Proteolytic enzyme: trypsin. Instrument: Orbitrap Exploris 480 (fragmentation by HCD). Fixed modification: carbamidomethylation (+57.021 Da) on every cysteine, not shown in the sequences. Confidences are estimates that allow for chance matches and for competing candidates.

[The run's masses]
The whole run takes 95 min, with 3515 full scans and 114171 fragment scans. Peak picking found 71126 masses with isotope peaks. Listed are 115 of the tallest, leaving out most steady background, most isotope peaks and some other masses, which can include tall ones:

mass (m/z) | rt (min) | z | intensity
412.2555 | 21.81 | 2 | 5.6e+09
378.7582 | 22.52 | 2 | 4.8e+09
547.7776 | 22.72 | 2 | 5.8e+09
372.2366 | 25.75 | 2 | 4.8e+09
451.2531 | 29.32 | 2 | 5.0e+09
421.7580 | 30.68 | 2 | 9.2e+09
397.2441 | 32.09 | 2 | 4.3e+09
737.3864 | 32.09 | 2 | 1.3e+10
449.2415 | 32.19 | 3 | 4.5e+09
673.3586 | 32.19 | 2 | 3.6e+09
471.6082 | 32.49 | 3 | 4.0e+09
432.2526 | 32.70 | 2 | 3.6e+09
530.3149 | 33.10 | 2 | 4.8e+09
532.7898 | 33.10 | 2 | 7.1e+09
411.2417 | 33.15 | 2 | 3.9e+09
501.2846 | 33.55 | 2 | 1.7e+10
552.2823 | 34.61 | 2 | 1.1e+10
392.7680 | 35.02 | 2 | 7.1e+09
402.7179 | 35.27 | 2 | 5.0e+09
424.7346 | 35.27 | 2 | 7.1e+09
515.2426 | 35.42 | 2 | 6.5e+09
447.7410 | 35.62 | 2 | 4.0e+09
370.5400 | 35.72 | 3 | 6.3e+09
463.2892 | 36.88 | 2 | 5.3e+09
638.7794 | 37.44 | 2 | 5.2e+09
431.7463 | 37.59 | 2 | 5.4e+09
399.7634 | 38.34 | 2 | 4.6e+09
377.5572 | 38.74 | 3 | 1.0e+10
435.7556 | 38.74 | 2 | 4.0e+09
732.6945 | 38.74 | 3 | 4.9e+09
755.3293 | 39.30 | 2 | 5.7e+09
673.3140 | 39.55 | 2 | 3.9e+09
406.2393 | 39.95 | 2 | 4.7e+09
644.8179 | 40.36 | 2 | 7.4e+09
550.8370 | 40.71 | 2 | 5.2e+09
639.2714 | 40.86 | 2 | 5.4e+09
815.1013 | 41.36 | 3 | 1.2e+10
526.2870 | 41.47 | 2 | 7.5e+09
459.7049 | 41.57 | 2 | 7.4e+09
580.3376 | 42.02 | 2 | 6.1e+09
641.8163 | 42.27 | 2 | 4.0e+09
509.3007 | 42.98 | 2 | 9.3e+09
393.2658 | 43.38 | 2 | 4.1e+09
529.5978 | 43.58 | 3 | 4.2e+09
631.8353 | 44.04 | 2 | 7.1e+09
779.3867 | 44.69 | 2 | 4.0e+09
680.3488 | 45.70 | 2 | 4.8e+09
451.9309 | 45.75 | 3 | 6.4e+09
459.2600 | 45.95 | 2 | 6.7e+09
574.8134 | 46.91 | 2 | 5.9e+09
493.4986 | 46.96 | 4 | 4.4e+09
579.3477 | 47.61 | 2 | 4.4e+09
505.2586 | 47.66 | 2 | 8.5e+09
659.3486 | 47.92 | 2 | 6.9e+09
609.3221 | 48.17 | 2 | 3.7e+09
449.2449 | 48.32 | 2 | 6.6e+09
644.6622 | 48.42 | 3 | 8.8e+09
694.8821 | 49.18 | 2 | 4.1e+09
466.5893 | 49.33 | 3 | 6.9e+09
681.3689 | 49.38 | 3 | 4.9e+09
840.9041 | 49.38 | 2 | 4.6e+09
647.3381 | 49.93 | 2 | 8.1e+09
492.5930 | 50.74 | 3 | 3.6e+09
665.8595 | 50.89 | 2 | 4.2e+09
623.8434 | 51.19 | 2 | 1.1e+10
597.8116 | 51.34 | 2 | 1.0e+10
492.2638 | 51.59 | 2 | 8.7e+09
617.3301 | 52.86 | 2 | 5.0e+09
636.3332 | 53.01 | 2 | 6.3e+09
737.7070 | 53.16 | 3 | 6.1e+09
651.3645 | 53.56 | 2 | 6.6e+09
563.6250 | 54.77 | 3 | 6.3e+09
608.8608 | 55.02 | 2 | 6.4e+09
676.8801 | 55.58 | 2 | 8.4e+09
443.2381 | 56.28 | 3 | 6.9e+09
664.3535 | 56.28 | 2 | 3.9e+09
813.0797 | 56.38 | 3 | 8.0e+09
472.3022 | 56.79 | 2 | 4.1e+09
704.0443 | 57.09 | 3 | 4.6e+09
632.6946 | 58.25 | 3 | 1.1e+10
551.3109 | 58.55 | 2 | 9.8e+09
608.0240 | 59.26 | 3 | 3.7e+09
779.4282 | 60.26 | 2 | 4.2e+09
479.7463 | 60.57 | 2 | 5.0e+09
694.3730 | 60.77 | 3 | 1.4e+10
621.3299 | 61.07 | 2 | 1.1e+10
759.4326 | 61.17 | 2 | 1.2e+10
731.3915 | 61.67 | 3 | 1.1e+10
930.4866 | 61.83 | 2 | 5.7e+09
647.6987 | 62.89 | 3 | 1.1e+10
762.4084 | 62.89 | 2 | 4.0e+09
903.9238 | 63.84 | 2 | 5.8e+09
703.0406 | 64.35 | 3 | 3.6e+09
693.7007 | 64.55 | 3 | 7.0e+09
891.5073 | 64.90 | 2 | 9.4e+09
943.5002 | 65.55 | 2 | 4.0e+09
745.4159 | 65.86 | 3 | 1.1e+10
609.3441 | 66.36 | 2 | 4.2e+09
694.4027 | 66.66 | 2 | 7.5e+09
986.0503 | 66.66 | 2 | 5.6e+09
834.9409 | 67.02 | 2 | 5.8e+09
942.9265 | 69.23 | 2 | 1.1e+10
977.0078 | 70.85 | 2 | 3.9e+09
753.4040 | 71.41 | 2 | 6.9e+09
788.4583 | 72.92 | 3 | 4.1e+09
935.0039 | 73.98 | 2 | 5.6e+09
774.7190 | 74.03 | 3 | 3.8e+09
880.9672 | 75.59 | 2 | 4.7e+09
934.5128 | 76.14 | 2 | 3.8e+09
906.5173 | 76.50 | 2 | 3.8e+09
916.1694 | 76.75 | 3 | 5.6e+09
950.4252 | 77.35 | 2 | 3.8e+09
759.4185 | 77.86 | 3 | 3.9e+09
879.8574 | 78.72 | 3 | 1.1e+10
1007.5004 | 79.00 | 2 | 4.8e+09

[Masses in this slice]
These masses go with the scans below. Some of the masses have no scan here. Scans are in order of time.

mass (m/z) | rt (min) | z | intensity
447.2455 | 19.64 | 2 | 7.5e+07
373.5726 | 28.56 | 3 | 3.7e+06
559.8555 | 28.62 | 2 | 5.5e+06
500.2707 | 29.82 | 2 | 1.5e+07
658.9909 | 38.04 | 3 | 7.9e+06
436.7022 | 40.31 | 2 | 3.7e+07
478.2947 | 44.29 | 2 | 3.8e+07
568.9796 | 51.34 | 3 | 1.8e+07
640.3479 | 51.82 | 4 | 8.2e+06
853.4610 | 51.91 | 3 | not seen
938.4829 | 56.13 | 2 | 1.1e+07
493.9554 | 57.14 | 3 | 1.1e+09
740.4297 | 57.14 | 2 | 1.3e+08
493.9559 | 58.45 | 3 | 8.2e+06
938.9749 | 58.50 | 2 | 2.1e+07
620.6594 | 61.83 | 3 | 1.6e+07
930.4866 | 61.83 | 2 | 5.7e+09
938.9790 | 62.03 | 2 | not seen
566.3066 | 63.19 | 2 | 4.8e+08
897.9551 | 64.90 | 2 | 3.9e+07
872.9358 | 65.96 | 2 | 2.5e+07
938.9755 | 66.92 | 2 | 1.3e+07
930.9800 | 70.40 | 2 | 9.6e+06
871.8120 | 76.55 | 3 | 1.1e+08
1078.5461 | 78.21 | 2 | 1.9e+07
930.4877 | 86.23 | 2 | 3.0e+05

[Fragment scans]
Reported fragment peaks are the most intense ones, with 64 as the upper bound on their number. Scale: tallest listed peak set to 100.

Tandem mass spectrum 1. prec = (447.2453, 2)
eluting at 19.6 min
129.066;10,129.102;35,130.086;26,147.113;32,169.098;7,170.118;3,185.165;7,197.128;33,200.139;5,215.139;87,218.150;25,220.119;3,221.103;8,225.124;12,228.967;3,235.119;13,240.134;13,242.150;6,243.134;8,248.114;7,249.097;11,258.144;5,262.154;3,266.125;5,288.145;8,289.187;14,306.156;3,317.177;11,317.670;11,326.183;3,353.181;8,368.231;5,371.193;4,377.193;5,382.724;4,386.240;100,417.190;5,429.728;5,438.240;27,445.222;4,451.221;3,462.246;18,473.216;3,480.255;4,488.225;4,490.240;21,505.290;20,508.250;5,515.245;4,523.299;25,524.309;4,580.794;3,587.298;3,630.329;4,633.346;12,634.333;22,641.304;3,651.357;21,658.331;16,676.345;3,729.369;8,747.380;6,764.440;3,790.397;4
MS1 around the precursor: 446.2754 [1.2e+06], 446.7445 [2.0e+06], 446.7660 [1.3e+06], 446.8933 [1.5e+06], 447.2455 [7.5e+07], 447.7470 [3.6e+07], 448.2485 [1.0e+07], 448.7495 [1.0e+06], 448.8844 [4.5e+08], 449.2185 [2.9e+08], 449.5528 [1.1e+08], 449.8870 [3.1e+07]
Labelled peaks: 129.102 (y(1)-H2O); 130.086 (y(1)-NH3); 147.113 (y(1)); 169.098 (int PA); 200.139 (y(2)-H2O); 215.139 (a(2)); 218.150 (y(2)); 225.124 (b(2)-H2O); 235.119 (int HP); 240.134 (int PAA); 242.150 (int IQ); 243.134 (b(2)); 262.154 (y(5)^2+); 266.125 (int QH); 289.187 (y(3)); 306.156 (int HPA); 317.670 (y(6)-NH3^2+); 326.183 (y(6)^2+); 353.181 (b(3)-H2O); 368.231 (y(4)-H2O); 371.193 (b(3)); 377.193 (int HPAA); 382.724 (y(7)^2+); 386.240 (y(4)); 438.240 (prec-H2O^2+); 480.255 (a(4)); 490.240 (b(4)-H2O); 508.250 (b(4)); 523.299 (y(5)); 587.298 (b(5)-H2O); 634.333 (y(6)-NH3); 651.357 (y(6)); 658.331 (b(6)-H2O); 676.345 (b(6)); 729.369 (b(7)-H2O); 747.380 (b(7)); 764.440 (y(7))
Ranked matches:
1. EIQHPAAK (prob. 99%)

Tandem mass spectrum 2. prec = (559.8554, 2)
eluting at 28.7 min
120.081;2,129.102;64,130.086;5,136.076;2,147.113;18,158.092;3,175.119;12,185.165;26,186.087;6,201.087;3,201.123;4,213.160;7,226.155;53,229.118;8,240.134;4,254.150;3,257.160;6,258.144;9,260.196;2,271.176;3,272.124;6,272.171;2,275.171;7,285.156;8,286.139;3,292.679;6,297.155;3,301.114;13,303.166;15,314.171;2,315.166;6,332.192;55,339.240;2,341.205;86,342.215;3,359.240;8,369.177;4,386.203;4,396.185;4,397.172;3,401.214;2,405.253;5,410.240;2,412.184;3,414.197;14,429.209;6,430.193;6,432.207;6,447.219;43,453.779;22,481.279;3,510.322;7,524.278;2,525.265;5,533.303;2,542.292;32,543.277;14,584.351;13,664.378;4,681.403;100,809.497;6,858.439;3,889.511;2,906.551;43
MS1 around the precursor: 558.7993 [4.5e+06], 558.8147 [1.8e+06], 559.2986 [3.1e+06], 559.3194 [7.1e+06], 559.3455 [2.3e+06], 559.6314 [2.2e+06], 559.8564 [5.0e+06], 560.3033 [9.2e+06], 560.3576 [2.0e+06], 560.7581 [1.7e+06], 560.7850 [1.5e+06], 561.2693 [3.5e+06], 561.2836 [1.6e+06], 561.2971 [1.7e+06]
Labelled peaks: 158.092 (y(1)-NH3); 175.119 (y(1)); 185.165 (a(2)); 213.160 (b(2)); 226.155 (int PK); 272.171 (y(2)); 292.679 (y(5)^2+); 339.240 (int LPK); 341.205 (y(6)^2+); 405.253 (y(7)^2+); 410.240 (int KPPS); 453.779 (y(8)^2+); 510.322 (y(9)^2+); 584.351 (y(5)); 664.378 (y(6)-NH3); 681.403 (y(6)); 809.497 (y(7)); 906.551 (y(8))
Ranked matches:
1. VLPKPPSKPR (prob. 99%)

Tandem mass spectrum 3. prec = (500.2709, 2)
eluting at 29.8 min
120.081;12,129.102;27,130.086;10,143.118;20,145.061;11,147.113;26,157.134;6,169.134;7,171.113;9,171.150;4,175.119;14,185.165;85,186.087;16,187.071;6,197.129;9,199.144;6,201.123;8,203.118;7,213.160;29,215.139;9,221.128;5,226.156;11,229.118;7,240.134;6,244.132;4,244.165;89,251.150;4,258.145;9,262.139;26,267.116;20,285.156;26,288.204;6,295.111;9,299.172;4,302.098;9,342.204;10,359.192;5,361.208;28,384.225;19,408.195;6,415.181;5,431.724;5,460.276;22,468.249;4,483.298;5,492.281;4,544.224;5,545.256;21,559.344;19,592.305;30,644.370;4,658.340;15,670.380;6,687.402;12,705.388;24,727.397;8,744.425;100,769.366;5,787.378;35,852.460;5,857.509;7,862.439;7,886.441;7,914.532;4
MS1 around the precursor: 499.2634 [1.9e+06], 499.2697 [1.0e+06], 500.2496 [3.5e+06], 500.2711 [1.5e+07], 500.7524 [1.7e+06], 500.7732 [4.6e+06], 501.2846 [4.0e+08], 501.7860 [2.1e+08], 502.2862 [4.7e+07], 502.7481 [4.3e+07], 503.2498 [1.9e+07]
Labelled peaks: 129.102 (y(1)-H2O); 130.086 (y(1)-NH3); 147.113 (y(1)); 185.165 (a(2)); 213.160 (b(2)); 226.156 (y(2)-H2O); 244.165 (y(2)); 302.098 (int GED); 342.204 (b(3)); 359.192 (y(3)); 415.181 (int IGED); 545.256 (y(5)); 658.340 (y(6)); 769.366 (y(7)-H2O); 787.378 (y(7)); 886.441 (y(8))
Ranked matches:
1. LVEIGEDPK (prob. 99%)
Probably mixed in: M[Oxidation]FLGSVSSR, 2+, precursor 500.25. Ions: 175.119 (y(1)); 295.111 (b(2)); 408.195 (b(3)); 592.305 (y(6)); 705.388 (y(7)); 852.460 (y(8))

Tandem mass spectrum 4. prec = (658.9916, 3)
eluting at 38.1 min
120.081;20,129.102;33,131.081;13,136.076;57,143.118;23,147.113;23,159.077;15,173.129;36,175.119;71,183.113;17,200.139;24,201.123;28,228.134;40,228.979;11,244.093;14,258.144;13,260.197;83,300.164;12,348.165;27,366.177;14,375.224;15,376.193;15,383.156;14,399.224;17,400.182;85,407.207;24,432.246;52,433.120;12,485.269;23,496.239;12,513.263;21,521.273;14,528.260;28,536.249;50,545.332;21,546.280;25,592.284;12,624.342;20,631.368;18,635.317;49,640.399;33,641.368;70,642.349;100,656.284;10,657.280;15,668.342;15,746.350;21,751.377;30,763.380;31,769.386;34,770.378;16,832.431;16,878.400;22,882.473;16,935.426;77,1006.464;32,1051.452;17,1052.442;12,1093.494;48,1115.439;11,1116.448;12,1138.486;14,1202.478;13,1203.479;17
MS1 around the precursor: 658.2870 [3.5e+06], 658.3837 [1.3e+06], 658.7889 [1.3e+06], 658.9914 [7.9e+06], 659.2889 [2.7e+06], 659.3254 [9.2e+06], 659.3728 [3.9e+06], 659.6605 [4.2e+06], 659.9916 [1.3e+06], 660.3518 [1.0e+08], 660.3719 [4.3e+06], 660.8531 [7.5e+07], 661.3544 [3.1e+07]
Labelled peaks: 120.081 (imm. F); 136.076 (imm. Y); 175.119 (y(1)); 244.093 (int AGD); 400.182 (int GDQV); 407.207 (y(3)); 521.273 (b(4)); 528.260 (y(14)^3+); 536.249 (y(4)); 635.317 (y(5)); 668.342 (b(5)); 746.350 (y(6)-NH3); 751.377 (b(6)-H2O); 763.380 (y(6)); 769.386 (b(6)); 878.400 (y(7)); 882.473 (b(7)); 935.426 (y(8)); 1006.464 (y(9)); 1093.494 (y(10))
Ranked matches:
1. YSK[Methyl]QFTISAGDQVETMR (prob. 85%)

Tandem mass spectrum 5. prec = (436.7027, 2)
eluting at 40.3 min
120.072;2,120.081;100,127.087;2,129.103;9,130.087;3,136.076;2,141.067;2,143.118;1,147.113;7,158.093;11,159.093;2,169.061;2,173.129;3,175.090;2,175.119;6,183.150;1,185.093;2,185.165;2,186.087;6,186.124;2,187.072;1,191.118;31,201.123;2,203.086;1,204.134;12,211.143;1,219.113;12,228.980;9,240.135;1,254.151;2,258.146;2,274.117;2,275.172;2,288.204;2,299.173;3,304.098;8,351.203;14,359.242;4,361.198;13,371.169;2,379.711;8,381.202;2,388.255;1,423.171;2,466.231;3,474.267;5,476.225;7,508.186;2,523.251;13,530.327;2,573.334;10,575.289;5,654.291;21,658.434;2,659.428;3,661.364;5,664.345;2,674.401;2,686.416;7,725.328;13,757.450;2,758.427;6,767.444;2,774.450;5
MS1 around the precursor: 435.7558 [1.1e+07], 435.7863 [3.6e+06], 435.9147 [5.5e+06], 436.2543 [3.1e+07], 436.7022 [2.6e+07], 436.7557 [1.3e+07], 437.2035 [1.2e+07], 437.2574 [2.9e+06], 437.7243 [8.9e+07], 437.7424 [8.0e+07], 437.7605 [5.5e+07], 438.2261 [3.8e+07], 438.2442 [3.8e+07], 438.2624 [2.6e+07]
Labelled peaks: 120.081 (imm. F); 129.103 (y(1)-H2O); 130.087 (y(1)-NH3); 147.113 (y(1)); 175.090 (int AM-CO); 186.124 (y(2)-H2O); 191.118 (a(2)); 203.086 (int AM); 204.134 (y(2)); 219.113 (b(2)); 304.098 (int MGD); 351.203 (y(3)); 466.231 (y(4)); 523.251 (y(5)); 654.291 (y(6)); 725.328 (y(7))
Ranked matches:
1. FAMGDFGK (prob. 99%)
Probably mixed in: NALVDALR, 2+, precursor 436.25. Ions: 175.119 (y(1)); 186.087 (b(2)); 288.204 (y(2)); 299.173 (b(3)); 359.242 (y(3)); 474.267 (y(4)); 573.334 (y(5)); 686.416 (y(6))

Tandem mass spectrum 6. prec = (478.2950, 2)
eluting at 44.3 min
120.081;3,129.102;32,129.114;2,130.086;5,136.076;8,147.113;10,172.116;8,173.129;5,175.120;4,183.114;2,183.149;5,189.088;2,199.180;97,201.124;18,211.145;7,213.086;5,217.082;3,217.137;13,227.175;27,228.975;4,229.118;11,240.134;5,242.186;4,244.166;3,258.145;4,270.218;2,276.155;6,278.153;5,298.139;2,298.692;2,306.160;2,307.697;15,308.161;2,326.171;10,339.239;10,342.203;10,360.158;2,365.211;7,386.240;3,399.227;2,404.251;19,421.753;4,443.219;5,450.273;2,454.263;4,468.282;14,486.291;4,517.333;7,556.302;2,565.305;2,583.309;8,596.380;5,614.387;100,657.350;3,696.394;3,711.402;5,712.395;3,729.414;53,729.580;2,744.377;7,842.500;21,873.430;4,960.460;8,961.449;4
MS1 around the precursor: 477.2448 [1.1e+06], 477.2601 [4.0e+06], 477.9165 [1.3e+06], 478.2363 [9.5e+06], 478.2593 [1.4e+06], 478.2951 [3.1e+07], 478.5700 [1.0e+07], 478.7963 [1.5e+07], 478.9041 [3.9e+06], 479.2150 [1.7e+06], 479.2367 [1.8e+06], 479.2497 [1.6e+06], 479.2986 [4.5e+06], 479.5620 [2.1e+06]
Labelled peaks: 129.102 (y(1)-H2O); 130.086 (y(1)-NH3); 147.113 (y(1)); 183.149 (int PL-CO); 199.180 (a(2)); 201.124 (int LD-CO); 211.145 (int PL); 213.086 (int DP); 227.175 (b(2)); 229.118 (int LD); 242.186 (int LK); 258.145 (y(2)-H2O); 276.155 (y(2)); 298.692 (y(5)-H2O^2+); 307.697 (y(5)^2+); 326.171 (int LDP); 339.239 (int PLK); 342.203 (b(3)); 365.211 (y(6)^2+); 386.240 (y(3)-H2O); 404.251 (y(3)); 421.753 (y(7)^2+); 454.263 (int DPLK); 468.282 (int PLKE); 517.333 (y(4)); 596.380 (y(5)-H2O); 614.387 (y(5)); 711.402 (y(6)-H2O); 729.414 (y(6)); 842.500 (y(7))
Ranked matches:
1. LLDPLKEK (prob. 99%)

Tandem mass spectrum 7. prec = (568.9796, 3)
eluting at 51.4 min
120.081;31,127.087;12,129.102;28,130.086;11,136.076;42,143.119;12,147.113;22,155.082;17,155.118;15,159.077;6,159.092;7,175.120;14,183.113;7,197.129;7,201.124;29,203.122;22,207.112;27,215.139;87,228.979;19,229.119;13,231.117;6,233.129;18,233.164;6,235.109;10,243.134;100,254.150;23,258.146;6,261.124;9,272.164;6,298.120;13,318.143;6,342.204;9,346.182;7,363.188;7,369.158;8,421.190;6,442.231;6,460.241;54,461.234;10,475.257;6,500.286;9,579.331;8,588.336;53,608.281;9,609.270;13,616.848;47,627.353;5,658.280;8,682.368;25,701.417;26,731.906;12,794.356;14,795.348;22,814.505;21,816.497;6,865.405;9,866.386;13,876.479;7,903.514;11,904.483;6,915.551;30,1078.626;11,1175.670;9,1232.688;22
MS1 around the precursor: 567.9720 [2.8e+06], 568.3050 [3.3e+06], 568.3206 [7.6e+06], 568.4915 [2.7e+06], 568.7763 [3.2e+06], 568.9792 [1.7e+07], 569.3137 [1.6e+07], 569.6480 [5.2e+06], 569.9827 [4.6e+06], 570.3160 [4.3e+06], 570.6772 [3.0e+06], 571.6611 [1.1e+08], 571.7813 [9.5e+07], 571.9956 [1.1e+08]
Labelled peaks: 127.087 (int GP-CO); 129.102 (y(1)-H2O); 130.086 (y(1)-NH3); 136.076 (imm. Y); 147.113 (y(1)); 155.082 (int GP); 201.124 (int EV-CO); 203.122 (int VM-CO); 215.139 (a(2)); 229.119 (int EV); 231.117 (int VM); 233.129 (int PY-CO); 243.134 (b(2)); 258.146 (y(2)-H2O); 261.124 (int PY); 318.143 (int GPY); 342.204 (b(3)); 363.188 (y(3)); 442.231 (y(4)-H2O); 460.241 (y(4)); 475.257 (int PYTL); 579.331 (y(10)-H2O^2+); 588.336 (y(5)); 616.848 (y(11)^2+); 682.368 (y(12)^2+); 701.417 (y(6)); 731.906 (y(13)^2+); 814.505 (y(7)); 915.551 (y(8)); 1175.670 (y(10)); 1232.688 (y(11))
Ranked matches:
1. IEVMGPYTLLKPSEK (prob. 99%)

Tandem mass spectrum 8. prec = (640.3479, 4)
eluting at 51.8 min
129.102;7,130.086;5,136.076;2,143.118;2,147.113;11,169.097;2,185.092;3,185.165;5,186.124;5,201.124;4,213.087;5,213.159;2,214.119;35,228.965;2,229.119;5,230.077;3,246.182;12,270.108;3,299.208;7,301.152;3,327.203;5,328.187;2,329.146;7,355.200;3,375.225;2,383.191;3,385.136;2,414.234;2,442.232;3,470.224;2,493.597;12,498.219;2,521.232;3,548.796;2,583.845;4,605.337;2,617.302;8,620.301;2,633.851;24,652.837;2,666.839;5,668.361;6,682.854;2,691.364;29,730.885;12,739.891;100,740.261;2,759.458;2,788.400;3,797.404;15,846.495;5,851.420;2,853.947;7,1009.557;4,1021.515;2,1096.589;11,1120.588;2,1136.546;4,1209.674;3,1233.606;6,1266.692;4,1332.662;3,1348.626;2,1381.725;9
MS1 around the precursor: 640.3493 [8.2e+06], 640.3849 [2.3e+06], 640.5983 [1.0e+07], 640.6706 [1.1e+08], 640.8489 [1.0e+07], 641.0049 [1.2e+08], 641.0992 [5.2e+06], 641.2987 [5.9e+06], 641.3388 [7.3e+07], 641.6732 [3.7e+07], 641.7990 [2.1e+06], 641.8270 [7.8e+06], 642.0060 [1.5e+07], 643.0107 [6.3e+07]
Labelled peaks: none
Ranked matches: no confident match

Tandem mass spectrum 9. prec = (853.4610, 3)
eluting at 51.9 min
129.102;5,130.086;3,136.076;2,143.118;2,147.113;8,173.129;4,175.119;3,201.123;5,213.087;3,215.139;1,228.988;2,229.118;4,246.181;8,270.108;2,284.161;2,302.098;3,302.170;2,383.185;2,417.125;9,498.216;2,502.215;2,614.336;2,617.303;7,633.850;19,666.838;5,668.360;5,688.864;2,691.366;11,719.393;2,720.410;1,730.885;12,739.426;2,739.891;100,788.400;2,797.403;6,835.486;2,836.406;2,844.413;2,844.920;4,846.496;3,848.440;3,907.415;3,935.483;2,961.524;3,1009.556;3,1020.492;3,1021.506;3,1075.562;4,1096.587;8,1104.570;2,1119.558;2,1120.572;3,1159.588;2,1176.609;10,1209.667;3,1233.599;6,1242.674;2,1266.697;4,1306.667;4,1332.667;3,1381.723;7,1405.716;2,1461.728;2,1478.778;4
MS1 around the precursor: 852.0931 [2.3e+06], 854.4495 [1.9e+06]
Labelled peaks: none
Ranked matches: unidentified

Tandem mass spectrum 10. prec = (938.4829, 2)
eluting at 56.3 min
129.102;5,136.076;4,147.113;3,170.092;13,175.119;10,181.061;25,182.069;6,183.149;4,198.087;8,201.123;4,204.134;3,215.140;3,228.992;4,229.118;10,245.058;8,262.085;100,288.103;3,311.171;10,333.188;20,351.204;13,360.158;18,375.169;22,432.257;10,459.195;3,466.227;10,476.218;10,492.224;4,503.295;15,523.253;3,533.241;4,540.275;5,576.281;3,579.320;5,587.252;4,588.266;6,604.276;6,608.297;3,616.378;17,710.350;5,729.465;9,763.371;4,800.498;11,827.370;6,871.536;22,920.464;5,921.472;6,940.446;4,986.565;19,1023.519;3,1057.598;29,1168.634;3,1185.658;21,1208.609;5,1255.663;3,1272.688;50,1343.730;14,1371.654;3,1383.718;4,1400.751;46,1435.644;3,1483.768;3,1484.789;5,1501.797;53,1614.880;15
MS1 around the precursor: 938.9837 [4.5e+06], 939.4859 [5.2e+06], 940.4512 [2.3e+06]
Labelled peaks: 175.119 (y(1)); 198.087 (b(2)-CH4SO); 215.140 (int IT); 245.058 (b(2)-NH3); 262.085 (b(2)); 311.171 (b(3)-CH4SO); 333.188 (y(3)); 375.169 (b(3)); 432.257 (y(4)); 459.195 (b(4)-NH3); 476.218 (b(4)); 503.295 (y(5)); 533.241 (b(5)); 540.275 (b(6)-CH4SO); 576.281 (a(6)); 587.252 (b(6)-NH3); 604.276 (b(6)); 616.378 (y(6)); 729.465 (y(7)); 800.498 (y(8)); 871.536 (y(9)); 986.565 (y(10)); 1057.598 (y(11)); 1168.634 (y(12)-NH3); 1185.658 (y(12)); 1255.663 (y(13)-NH3); 1272.688 (y(13)); 1343.730 (y(14)); 1383.718 (y(15)-NH3); 1400.751 (y(15)); 1501.797 (y(16)); 1614.880 (y(17))
Ranked matches:
1. NM[Oxidation]ITGASQADAAILAVSAR (prob. 99%)

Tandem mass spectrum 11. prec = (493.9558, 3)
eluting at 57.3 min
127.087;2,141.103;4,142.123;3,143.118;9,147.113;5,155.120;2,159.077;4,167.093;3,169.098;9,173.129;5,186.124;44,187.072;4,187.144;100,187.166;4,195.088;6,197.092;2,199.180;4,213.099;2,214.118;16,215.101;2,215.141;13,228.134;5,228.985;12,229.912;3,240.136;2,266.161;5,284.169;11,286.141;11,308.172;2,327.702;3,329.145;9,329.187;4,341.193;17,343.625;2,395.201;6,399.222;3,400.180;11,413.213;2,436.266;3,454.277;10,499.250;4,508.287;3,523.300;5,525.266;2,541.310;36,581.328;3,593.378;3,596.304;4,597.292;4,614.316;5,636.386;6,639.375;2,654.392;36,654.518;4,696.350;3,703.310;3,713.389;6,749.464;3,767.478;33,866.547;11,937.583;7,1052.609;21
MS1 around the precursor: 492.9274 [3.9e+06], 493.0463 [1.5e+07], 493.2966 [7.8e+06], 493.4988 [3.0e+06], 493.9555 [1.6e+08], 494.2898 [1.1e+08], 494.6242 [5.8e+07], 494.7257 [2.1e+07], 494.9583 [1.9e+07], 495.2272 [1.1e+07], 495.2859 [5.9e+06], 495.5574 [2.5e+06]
Labelled peaks: 147.113 (y(1)); 159.077 (int DA-CO); 167.093 (int GH-CO); 186.124 (int NV-CO); 187.072 (int DA); 187.144 (a(2)); 195.088 (int GH); 214.118 (int NV); 215.101 (int VD); 215.141 (b(2)); 228.134 (int LN); 266.161 (y(2)-H2O); 284.169 (y(2)); 286.141 (int VDA); 308.172 (int IGH); 327.702 (y(6)^2+); 329.145 (int NVD); 329.187 (b(3)); 341.193 (y(3)); 395.201 (int SIGH); 399.222 (int DAVI); 436.266 (y(4)-H2O); 454.277 (y(4)); 523.300 (y(5)-H2O); 525.266 (b(5)-H2O); 541.310 (y(5)); 596.304 (b(6)-H2O); 597.292 (b(6)-NH3); 614.316 (b(6)); 636.386 (y(6)-H2O); 654.392 (y(6)); 696.350 (b(7)-NH3); 713.389 (b(7)); 749.464 (y(7)-H2O); 767.478 (y(7)); 866.547 (y(8)); 937.583 (y(9)); 1052.609 (y(10))
Ranked matches:
1. TLNVDAVIISIGHK (prob. 99%)

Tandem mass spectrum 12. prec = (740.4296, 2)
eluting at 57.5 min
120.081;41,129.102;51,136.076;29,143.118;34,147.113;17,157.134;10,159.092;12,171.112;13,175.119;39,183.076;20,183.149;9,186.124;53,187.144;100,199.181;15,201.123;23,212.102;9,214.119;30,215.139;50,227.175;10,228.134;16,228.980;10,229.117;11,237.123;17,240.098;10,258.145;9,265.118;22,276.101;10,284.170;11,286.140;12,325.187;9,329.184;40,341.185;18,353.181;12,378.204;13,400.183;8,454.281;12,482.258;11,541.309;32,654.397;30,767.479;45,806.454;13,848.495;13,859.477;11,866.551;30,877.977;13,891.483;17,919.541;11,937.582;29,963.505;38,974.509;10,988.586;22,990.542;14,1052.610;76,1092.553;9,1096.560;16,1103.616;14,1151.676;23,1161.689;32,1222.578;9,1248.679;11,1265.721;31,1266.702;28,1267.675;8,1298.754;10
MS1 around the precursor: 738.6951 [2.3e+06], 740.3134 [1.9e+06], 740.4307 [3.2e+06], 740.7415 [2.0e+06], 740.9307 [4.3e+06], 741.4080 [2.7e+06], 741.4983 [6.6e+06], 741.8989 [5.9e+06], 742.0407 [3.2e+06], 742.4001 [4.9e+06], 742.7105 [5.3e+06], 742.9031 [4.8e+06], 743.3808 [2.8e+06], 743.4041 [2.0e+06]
The same neutral mass as scan 11, in a different charge state and at about the same time. Recurring here: scan 11's y(2), y(4), y(5), y(6), y(7), y(8), y(9) and y(10).
Labelled peaks: 129.102 (y(1)-H2O); 147.113 (y(1)); 187.144 (a(2)); 215.139 (b(2)); 258.145 (int SIG); 284.170 (y(2)); 286.140 (int VDA); 329.184 (b(3)); 400.183 (int NVDA); 454.281 (y(4)); 541.309 (y(5)); 654.397 (y(6)); 767.479 (y(7)); 866.551 (y(8)); 937.582 (y(9)); 1052.610 (y(10)); 1151.676 (y(11)); 1265.721 (y(12))
Ranked matches:
1. TLNVDAVIISIGHK (prob. 99%)

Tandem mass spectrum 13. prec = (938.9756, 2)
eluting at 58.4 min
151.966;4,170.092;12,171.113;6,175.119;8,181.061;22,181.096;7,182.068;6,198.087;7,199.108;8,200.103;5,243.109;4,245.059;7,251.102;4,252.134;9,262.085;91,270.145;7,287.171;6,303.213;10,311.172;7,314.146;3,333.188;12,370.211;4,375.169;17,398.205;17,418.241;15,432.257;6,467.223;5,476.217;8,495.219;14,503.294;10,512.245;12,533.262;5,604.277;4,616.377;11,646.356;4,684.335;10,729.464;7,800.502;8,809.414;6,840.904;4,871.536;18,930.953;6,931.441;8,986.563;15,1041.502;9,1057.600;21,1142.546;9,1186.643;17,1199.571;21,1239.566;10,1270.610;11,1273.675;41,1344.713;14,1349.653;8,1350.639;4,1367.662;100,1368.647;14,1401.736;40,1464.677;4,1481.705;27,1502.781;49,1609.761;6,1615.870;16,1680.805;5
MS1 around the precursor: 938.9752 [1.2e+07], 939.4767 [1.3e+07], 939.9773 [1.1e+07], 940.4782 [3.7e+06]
Compared with scan 10, the neutral mass is about 0.99 Da heavier. Recurring here: scan 10's y(4), y(5), y(6), y(7), y(8), y(9), y(10) and y(11). Shifted by that mass: that scan's y(12) to 1186.643, y(13) to 1273.675, y(14) to 1344.713, y(15) to 1401.736, y(16) to 1502.781.
Labelled peaks: 171.113 (int AV); 175.119 (y(1)); 198.087 (b(2)-CH4SO); 245.059 (b(2)-NH3); 262.085 (b(2)); 311.172 (b(3)-CH4SO); 333.188 (y(3)); 375.169 (b(3)); 432.257 (y(4)); 476.217 (b(4)); 503.294 (y(5)); 604.277 (b(6)); 616.377 (y(6)); 729.464 (y(7)); 800.502 (y(8)); 871.536 (y(9)); 986.563 (y(10)); 1057.600 (y(11)); 1186.643 (y(12)); 1273.675 (y(13)); 1344.713 (y(14)); 1401.736 (y(15)); 1502.781 (y(16)); 1615.870 (y(17))
Ranked matches:
1. NM[Oxidation]ITGASQ[Deamidated]ADAAILAVSAR (prob. 99%)

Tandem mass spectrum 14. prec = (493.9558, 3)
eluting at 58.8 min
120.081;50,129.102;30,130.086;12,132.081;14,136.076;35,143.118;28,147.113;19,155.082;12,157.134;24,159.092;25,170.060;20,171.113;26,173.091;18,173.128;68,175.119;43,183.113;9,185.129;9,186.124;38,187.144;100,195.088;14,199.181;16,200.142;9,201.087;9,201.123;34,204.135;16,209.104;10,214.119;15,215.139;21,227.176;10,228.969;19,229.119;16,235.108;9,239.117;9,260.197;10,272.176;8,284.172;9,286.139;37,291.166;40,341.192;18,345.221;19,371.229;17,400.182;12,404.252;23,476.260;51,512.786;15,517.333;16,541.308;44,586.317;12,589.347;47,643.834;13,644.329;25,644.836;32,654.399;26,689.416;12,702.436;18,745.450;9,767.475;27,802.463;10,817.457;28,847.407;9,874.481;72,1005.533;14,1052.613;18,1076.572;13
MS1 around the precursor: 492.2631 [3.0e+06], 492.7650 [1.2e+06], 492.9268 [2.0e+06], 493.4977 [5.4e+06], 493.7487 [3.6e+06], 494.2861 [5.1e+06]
The same precursor as scan 11. Recurring here: that scan's b(2), y(1), y(2), y(3), y(5), y(6), y(7) and y(10).
Labelled peaks: 129.102 (y(1)-H2O); 130.086 (y(1)-NH3); 147.113 (y(1)); 187.144 (a(2)); 215.139 (b(2)); 284.172 (y(2)); 341.192 (y(3)); 541.308 (y(5)); 654.399 (y(6)); 767.475 (y(7)); 1052.613 (y(10))
Ranked matches:
1. TLNVDAVIISIGHK (prob. 99%)

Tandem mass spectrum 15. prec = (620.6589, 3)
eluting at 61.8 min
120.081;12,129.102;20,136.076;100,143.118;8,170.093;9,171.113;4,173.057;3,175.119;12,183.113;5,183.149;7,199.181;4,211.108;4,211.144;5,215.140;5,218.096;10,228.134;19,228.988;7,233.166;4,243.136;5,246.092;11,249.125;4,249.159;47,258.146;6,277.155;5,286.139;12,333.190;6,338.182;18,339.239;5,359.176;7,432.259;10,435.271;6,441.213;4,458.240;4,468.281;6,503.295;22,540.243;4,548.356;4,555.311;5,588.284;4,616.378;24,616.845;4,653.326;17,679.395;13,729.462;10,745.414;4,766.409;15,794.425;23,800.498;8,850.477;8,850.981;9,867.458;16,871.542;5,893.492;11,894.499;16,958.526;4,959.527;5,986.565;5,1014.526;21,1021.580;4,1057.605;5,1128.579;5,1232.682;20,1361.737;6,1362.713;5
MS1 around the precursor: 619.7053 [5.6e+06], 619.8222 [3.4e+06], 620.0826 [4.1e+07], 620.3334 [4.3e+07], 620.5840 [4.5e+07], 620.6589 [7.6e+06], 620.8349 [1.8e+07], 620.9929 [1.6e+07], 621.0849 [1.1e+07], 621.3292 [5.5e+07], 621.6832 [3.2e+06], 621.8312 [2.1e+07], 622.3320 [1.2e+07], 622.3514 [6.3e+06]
Compared with scan 10, the neutral mass is about 16.00 Da lighter. Recurring here: that scan's y(4), y(5), y(6), y(7), y(8), y(9), y(10) and y(11). Shifted by that mass: scan 10's b(2) to 246.092, b(3) to 359.176, b(6) to 588.284.
Labelled peaks: 175.119 (y(1)); 218.096 (a(2)); 246.092 (b(2)); 258.146 (int AVS); 333.190 (y(3)); 359.176 (b(3)); 432.259 (y(4)); 503.295 (y(5)); 588.284 (b(6)); 616.378 (y(6)); 729.462 (y(7)); 800.498 (y(8)); 871.542 (y(9)); 986.565 (y(10)); 1057.605 (y(11))
Ranked matches:
1. NMITGASQADAAILAVSAR (prob. 99%)
Probably mixed in: YIDGLESPLKEPNKVDMIIFR, 4+, precursor 620.08. Ions: 277.155 (b(2)); 435.271 (y(3)); 548.356 (y(4)); 679.395 (y(5)); 794.425 (y(6)); 893.492 (y(7)); 1232.682 (y(10)); 1361.737 (y(11))

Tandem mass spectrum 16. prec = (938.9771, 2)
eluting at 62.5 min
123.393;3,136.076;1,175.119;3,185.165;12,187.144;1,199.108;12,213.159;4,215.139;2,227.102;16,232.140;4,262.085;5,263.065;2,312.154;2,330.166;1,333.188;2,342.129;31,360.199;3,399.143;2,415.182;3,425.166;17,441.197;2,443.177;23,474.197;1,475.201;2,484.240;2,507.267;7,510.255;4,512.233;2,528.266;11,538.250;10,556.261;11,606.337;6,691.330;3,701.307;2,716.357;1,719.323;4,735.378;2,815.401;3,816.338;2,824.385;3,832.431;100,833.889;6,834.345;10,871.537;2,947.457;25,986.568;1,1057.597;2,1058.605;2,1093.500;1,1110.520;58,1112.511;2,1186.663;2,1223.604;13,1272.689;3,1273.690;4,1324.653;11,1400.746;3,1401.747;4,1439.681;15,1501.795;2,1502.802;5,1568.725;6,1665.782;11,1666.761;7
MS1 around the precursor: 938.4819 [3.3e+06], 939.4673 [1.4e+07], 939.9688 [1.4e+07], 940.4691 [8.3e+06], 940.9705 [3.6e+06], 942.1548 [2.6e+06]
Same precursor as scan 13, but 4 min later. Recurring here: that scan's y(3), y(9), y(10), y(11), y(12), y(13), y(15) and y(16).
Labelled peaks: 175.119 (y(1)); 262.085 (b(2)); 333.188 (y(3)); 871.537 (y(9)); 986.568 (y(10)); 1057.597 (y(11)); 1058.605 (y(11) isotope); 1186.663 (y(12)); 1273.690 (y(13)); 1401.747 (y(15)); 1502.802 (y(16))
Ranked matches:
1. NM[Oxidation]ITGASQ[Deamidated]ADAAILAVSAR (prob. 85%)

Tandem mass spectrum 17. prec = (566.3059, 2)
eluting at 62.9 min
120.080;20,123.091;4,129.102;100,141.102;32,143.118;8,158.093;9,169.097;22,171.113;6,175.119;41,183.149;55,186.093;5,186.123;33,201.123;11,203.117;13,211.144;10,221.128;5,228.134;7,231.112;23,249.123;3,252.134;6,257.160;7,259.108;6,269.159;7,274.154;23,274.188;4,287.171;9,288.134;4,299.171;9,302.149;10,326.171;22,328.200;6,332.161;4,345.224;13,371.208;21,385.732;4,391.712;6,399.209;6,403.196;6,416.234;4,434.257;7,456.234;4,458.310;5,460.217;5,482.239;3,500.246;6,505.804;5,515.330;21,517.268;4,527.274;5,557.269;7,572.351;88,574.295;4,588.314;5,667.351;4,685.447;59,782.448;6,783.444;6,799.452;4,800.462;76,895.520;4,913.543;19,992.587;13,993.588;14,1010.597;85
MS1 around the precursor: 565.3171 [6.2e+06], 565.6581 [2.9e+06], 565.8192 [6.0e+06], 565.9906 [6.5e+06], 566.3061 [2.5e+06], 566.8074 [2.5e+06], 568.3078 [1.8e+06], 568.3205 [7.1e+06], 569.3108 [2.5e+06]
Labelled peaks: none
Ranked matches: unknown

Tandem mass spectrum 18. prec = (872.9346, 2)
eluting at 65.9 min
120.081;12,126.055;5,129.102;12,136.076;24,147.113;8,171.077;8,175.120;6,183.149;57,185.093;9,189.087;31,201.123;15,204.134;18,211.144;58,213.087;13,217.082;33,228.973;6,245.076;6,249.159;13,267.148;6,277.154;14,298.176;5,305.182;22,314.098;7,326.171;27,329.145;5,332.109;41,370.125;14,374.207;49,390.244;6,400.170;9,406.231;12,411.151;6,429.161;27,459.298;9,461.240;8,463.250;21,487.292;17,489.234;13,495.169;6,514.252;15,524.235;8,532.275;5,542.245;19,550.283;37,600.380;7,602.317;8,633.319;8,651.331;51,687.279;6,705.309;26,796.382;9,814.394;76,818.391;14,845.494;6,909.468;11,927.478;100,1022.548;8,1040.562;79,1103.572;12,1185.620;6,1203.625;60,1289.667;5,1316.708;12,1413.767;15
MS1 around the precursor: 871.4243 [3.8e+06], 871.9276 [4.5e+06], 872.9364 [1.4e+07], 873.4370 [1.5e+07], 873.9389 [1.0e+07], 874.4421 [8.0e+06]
Labelled peaks: 129.102 (y(1)-H2O); 136.076 (imm. Y); 147.113 (y(1)); 183.149 (int PL-CO); 185.093 (int DP-CO); 189.087 (a(2)); 204.134 (y(2)); 211.144 (int PL); 213.087 (int DP); 217.082 (b(2)); 245.076 (int ED); 249.159 (int LY-CO); 277.154 (int LY); 305.182 (y(3)); 314.098 (b(3)-H2O); 326.171 (int DPL); 332.109 (b(3)); 374.207 (int PLY); 406.231 (y(4)); 411.151 (b(4)-H2O); 429.161 (b(4)); 463.250 (y(5)); 487.292 (int PLYI); 489.234 (int DPLY); 514.252 (a(5)); 524.235 (b(5)-H2O); 532.275 (y(6)-H2O); 542.245 (b(5)); 550.283 (y(6)); 602.317 (y(11)^2+); 633.319 (y(7)-H2O); 651.331 (y(7)); 705.309 (b(6)); 796.382 (y(8)-H2O); 814.394 (y(8)); 818.391 (b(7)); 909.468 (y(9)-H2O); 927.478 (y(9)); 1022.548 (y(10)-H2O); 1040.562 (y(10)); 1185.620 (y(11)-H2O); 1203.625 (y(11)); 1316.708 (y(12)); 1413.767 (y(13))
Ranked matches:
1. SEDPLYILYTSGTTGK (prob. 99%)

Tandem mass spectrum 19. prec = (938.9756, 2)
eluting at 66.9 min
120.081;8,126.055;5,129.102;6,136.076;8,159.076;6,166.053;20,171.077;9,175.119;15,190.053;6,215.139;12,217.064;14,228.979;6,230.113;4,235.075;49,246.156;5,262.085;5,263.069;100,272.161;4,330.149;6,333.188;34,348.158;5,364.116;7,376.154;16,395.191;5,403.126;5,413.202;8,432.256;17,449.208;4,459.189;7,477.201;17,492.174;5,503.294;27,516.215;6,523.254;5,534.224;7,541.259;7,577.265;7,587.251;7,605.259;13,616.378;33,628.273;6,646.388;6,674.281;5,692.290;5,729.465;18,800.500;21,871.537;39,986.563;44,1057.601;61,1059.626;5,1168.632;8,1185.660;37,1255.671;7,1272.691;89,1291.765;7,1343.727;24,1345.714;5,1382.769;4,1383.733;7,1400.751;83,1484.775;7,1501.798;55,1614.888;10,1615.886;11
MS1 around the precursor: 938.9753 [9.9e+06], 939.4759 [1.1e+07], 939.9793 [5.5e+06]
The same precursor as scan 13, but 8 min later. A modification may sit on another residue here, which would move the fragments between the two sites. The peaks in common include that scan's y(4), y(5), y(6), y(7), y(8), y(9), y(10) and y(11).
Labelled peaks: 159.076 (int TG); 175.119 (y(1)); 215.139 (int IT); 230.113 (int TGA); 235.075 (a(2)); 246.156 (y(2)); 263.069 (b(2)); 272.161 (int ITG); 333.188 (y(3)); 348.158 (a(3)); 376.154 (b(3)); 413.202 (b(4)-CH4SO); 432.256 (y(4)); 449.208 (a(4)); 459.189 (b(4)-H2O); 477.201 (b(4)); 503.294 (y(5)); 516.215 (b(5)-H2O); 534.224 (b(5)); 541.259 (b(6)-CH4SO); 577.265 (a(6)); 587.251 (b(6)-H2O); 605.259 (b(6)); 616.378 (y(6)); 674.281 (b(7)-H2O); 692.290 (b(7)); 729.465 (y(7)); 800.500 (y(8)); 871.537 (y(9)); 986.563 (y(10)); 1057.601 (y(11)); 1168.632 (y(12)-NH3); 1185.660 (y(12)); 1255.671 (y(13)-NH3); 1272.691 (y(13)); 1343.727 (y(14)); 1383.733 (y(15)-NH3); 1400.751 (y(15)); 1484.775 (y(16)-NH3); 1501.798 (y(16)); 1614.888 (y(17)); 1615.886 (y(17) isotope)
Ranked matches:
1. N[Deamidated]M[Oxidation]ITGASQADAAILAVSAR (prob. 99%)

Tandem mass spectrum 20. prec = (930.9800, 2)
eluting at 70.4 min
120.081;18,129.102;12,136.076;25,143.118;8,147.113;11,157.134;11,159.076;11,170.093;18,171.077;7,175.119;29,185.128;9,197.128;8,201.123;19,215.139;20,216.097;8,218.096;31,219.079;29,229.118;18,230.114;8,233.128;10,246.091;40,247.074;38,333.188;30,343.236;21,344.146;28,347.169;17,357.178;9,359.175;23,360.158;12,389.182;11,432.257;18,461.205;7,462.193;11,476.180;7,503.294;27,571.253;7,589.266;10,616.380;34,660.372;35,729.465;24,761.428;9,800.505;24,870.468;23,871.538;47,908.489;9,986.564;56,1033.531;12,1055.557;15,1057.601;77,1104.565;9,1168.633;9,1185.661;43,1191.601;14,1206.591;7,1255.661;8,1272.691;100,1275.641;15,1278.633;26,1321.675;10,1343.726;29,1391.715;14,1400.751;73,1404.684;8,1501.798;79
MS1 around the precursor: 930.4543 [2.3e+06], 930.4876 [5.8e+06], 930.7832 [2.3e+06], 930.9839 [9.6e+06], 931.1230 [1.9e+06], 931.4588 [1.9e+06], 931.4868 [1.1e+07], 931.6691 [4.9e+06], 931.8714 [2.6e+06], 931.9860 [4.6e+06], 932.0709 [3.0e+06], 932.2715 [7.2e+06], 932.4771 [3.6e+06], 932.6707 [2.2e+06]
Relative to scan 15, this peptide measures about 0.99 Da heavier. The peaks in common include that scan's y(4), y(5), y(6), y(7), y(8), y(9), y(10) and y(11). Shifted by that mass: that scan's b(3) to 360.158, b(6) to 589.266.
Labelled peaks: 157.134 (int AI-CO); 159.076 (int TG); 175.119 (y(1)); 185.128 (int AI); 197.128 (int IT-H2O); 215.139 (int IT); 216.097 (int SQ); 219.079 (a(2)); 230.114 (int TGA); 247.074 (b(2)); 333.188 (y(3)); 360.158 (b(3)); 432.257 (y(4)); 461.205 (b(4)); 503.294 (y(5)); 571.253 (b(6)-H2O); 589.266 (b(6)); 616.380 (y(6)); 729.465 (y(7)); 800.505 (y(8)); 871.538 (y(9)); 986.564 (y(10)); 1057.601 (y(11)); 1168.633 (y(12)-NH3); 1185.661 (y(12)); 1255.661 (y(13)-NH3); 1272.691 (y(13)); 1343.726 (y(14)); 1400.751 (y(15)); 1501.798 (y(16))
Ranked matches:
1. N[Deamidated]MITGASQADAAILAVSAR (prob. 90%)

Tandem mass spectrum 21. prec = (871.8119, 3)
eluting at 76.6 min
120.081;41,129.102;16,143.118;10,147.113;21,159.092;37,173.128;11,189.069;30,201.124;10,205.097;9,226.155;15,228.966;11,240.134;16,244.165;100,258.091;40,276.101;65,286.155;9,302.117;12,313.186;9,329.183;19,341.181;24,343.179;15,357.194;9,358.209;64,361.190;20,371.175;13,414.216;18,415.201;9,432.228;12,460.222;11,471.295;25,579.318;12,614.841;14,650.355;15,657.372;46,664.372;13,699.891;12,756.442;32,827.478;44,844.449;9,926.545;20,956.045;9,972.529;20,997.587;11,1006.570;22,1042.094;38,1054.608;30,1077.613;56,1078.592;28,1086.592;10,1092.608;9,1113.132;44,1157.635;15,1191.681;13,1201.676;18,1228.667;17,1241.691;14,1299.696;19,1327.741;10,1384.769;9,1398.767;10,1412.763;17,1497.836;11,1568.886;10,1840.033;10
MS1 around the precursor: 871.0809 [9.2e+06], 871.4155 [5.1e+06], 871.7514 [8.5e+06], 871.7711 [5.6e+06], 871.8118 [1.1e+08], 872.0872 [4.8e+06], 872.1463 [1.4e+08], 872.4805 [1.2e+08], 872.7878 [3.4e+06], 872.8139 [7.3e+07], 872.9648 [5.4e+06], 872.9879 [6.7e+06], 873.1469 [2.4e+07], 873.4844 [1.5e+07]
Labelled peaks: none
Ranked matches: unassigned

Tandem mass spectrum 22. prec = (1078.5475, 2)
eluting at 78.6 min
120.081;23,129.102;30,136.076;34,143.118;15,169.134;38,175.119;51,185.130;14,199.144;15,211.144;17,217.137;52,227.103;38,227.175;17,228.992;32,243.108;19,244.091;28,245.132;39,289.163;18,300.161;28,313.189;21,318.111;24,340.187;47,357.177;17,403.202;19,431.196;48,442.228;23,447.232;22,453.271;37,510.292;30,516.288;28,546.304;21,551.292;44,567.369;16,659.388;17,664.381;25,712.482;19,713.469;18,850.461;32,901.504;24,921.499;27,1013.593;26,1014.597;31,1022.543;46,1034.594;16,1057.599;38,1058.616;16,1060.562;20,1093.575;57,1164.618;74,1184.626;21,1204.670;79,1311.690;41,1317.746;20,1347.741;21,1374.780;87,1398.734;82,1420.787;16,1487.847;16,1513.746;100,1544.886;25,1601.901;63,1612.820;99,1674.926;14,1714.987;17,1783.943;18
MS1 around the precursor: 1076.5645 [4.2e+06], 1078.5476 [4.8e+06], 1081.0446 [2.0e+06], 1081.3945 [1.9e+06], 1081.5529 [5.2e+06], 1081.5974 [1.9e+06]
Labelled peaks: 120.081 (imm. F); 136.076 (imm. Y); 175.119 (y(1)); 217.137 (a(2)); 245.132 (b(2)); 289.163 (y(2)); 318.111 (int MEG); 403.202 (a(4)); 431.196 (b(4)); 551.292 (y(4)); 664.381 (y(5)); 850.461 (y(6)); 921.499 (y(7)); 1022.543 (y(8)); 1093.575 (y(9)); 1164.618 (y(10)); 1311.690 (y(11)); 1398.734 (y(12)); 1513.746 (y(13)); 1612.820 (y(14))
Ranked matches:
1. LMEGIVDSFAATAWLYVNR (prob. 99%)

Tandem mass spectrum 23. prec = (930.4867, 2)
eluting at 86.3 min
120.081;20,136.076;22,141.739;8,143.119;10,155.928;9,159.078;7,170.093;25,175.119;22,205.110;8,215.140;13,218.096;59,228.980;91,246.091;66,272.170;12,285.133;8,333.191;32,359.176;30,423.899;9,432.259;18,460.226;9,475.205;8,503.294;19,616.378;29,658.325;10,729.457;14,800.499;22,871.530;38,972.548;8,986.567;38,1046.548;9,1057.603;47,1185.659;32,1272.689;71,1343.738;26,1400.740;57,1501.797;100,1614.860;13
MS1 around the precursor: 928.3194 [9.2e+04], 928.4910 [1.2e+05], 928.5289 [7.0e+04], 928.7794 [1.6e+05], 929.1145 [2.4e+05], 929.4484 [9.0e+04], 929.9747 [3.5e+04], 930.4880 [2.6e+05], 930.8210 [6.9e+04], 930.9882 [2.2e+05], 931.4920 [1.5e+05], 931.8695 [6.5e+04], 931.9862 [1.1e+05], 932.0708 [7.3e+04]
The same neutral mass as scan 15, in a different charge state, but 24 min later. Recurring here: scan 15's y(4), y(5), y(6), y(7), y(8), y(9), y(10) and y(11).
Labelled peaks: 159.078 (int TG); 175.119 (y(1)); 215.140 (int IT); 218.096 (a(2)); 246.091 (b(2)); 333.191 (y(3)); 359.176 (b(3)); 432.259 (y(4)); 460.226 (b(4)); 503.294 (y(5)); 616.378 (y(6)); 729.457 (y(7)); 800.499 (y(8)); 871.530 (y(9)); 986.567 (y(10)); 1057.603 (y(11)); 1185.659 (y(12)); 1272.689 (y(13)); 1343.738 (y(14)); 1400.740 (y(15)); 1501.797 (y(16)); 1614.860 (y(17))
Ranked matches:
1. NMITGASQADAAILAVSAR (prob. 99%)

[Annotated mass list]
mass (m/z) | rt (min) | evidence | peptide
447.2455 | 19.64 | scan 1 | EIQHPAAK
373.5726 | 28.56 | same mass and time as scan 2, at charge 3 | VLPKPPSKPR
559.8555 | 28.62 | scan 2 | VLPKPPSKPR
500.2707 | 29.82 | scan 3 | LVEIGEDPK
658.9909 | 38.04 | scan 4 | YSK[Methyl]QFTISAGDQVETMR
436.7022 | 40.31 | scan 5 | FAMGDFGK
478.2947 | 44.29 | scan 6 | LLDPLKEK
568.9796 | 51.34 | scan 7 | IEVMGPYTLLKPSEK
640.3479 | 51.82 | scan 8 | unlabelled
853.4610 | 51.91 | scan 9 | unlabelled
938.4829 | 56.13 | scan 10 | NM[Oxidation]ITGASQADAAILAVSAR
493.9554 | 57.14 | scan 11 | TLNVDAVIISIGHK
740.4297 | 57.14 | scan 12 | TLNVDAVIISIGHK
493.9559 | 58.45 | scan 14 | TLNVDAVIISIGHK
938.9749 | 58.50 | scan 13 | NM[Oxidation]ITGASQ[Deamidated]ADAAILAVSAR
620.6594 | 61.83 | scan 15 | NMITGASQADAAILAVSAR
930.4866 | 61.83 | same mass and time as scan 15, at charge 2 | NMITGASQADAAILAVSAR
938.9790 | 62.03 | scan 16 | NM[Oxidation]ITGASQ[Deamidated]ADAAILAVSAR
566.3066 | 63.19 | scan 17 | unlabelled
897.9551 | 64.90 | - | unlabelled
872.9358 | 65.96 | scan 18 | SEDPLYILYTSGTTGK
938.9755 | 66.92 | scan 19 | N[Deamidated]M[Oxidation]ITGASQADAAILAVSAR
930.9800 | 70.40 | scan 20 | N[Deamidated]MITGASQADAAILAVSAR
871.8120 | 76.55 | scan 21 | unlabelled
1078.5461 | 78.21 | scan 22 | LMEGIVDSFAATAWLYVNR
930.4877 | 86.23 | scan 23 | NMITGASQADAAILAVSAR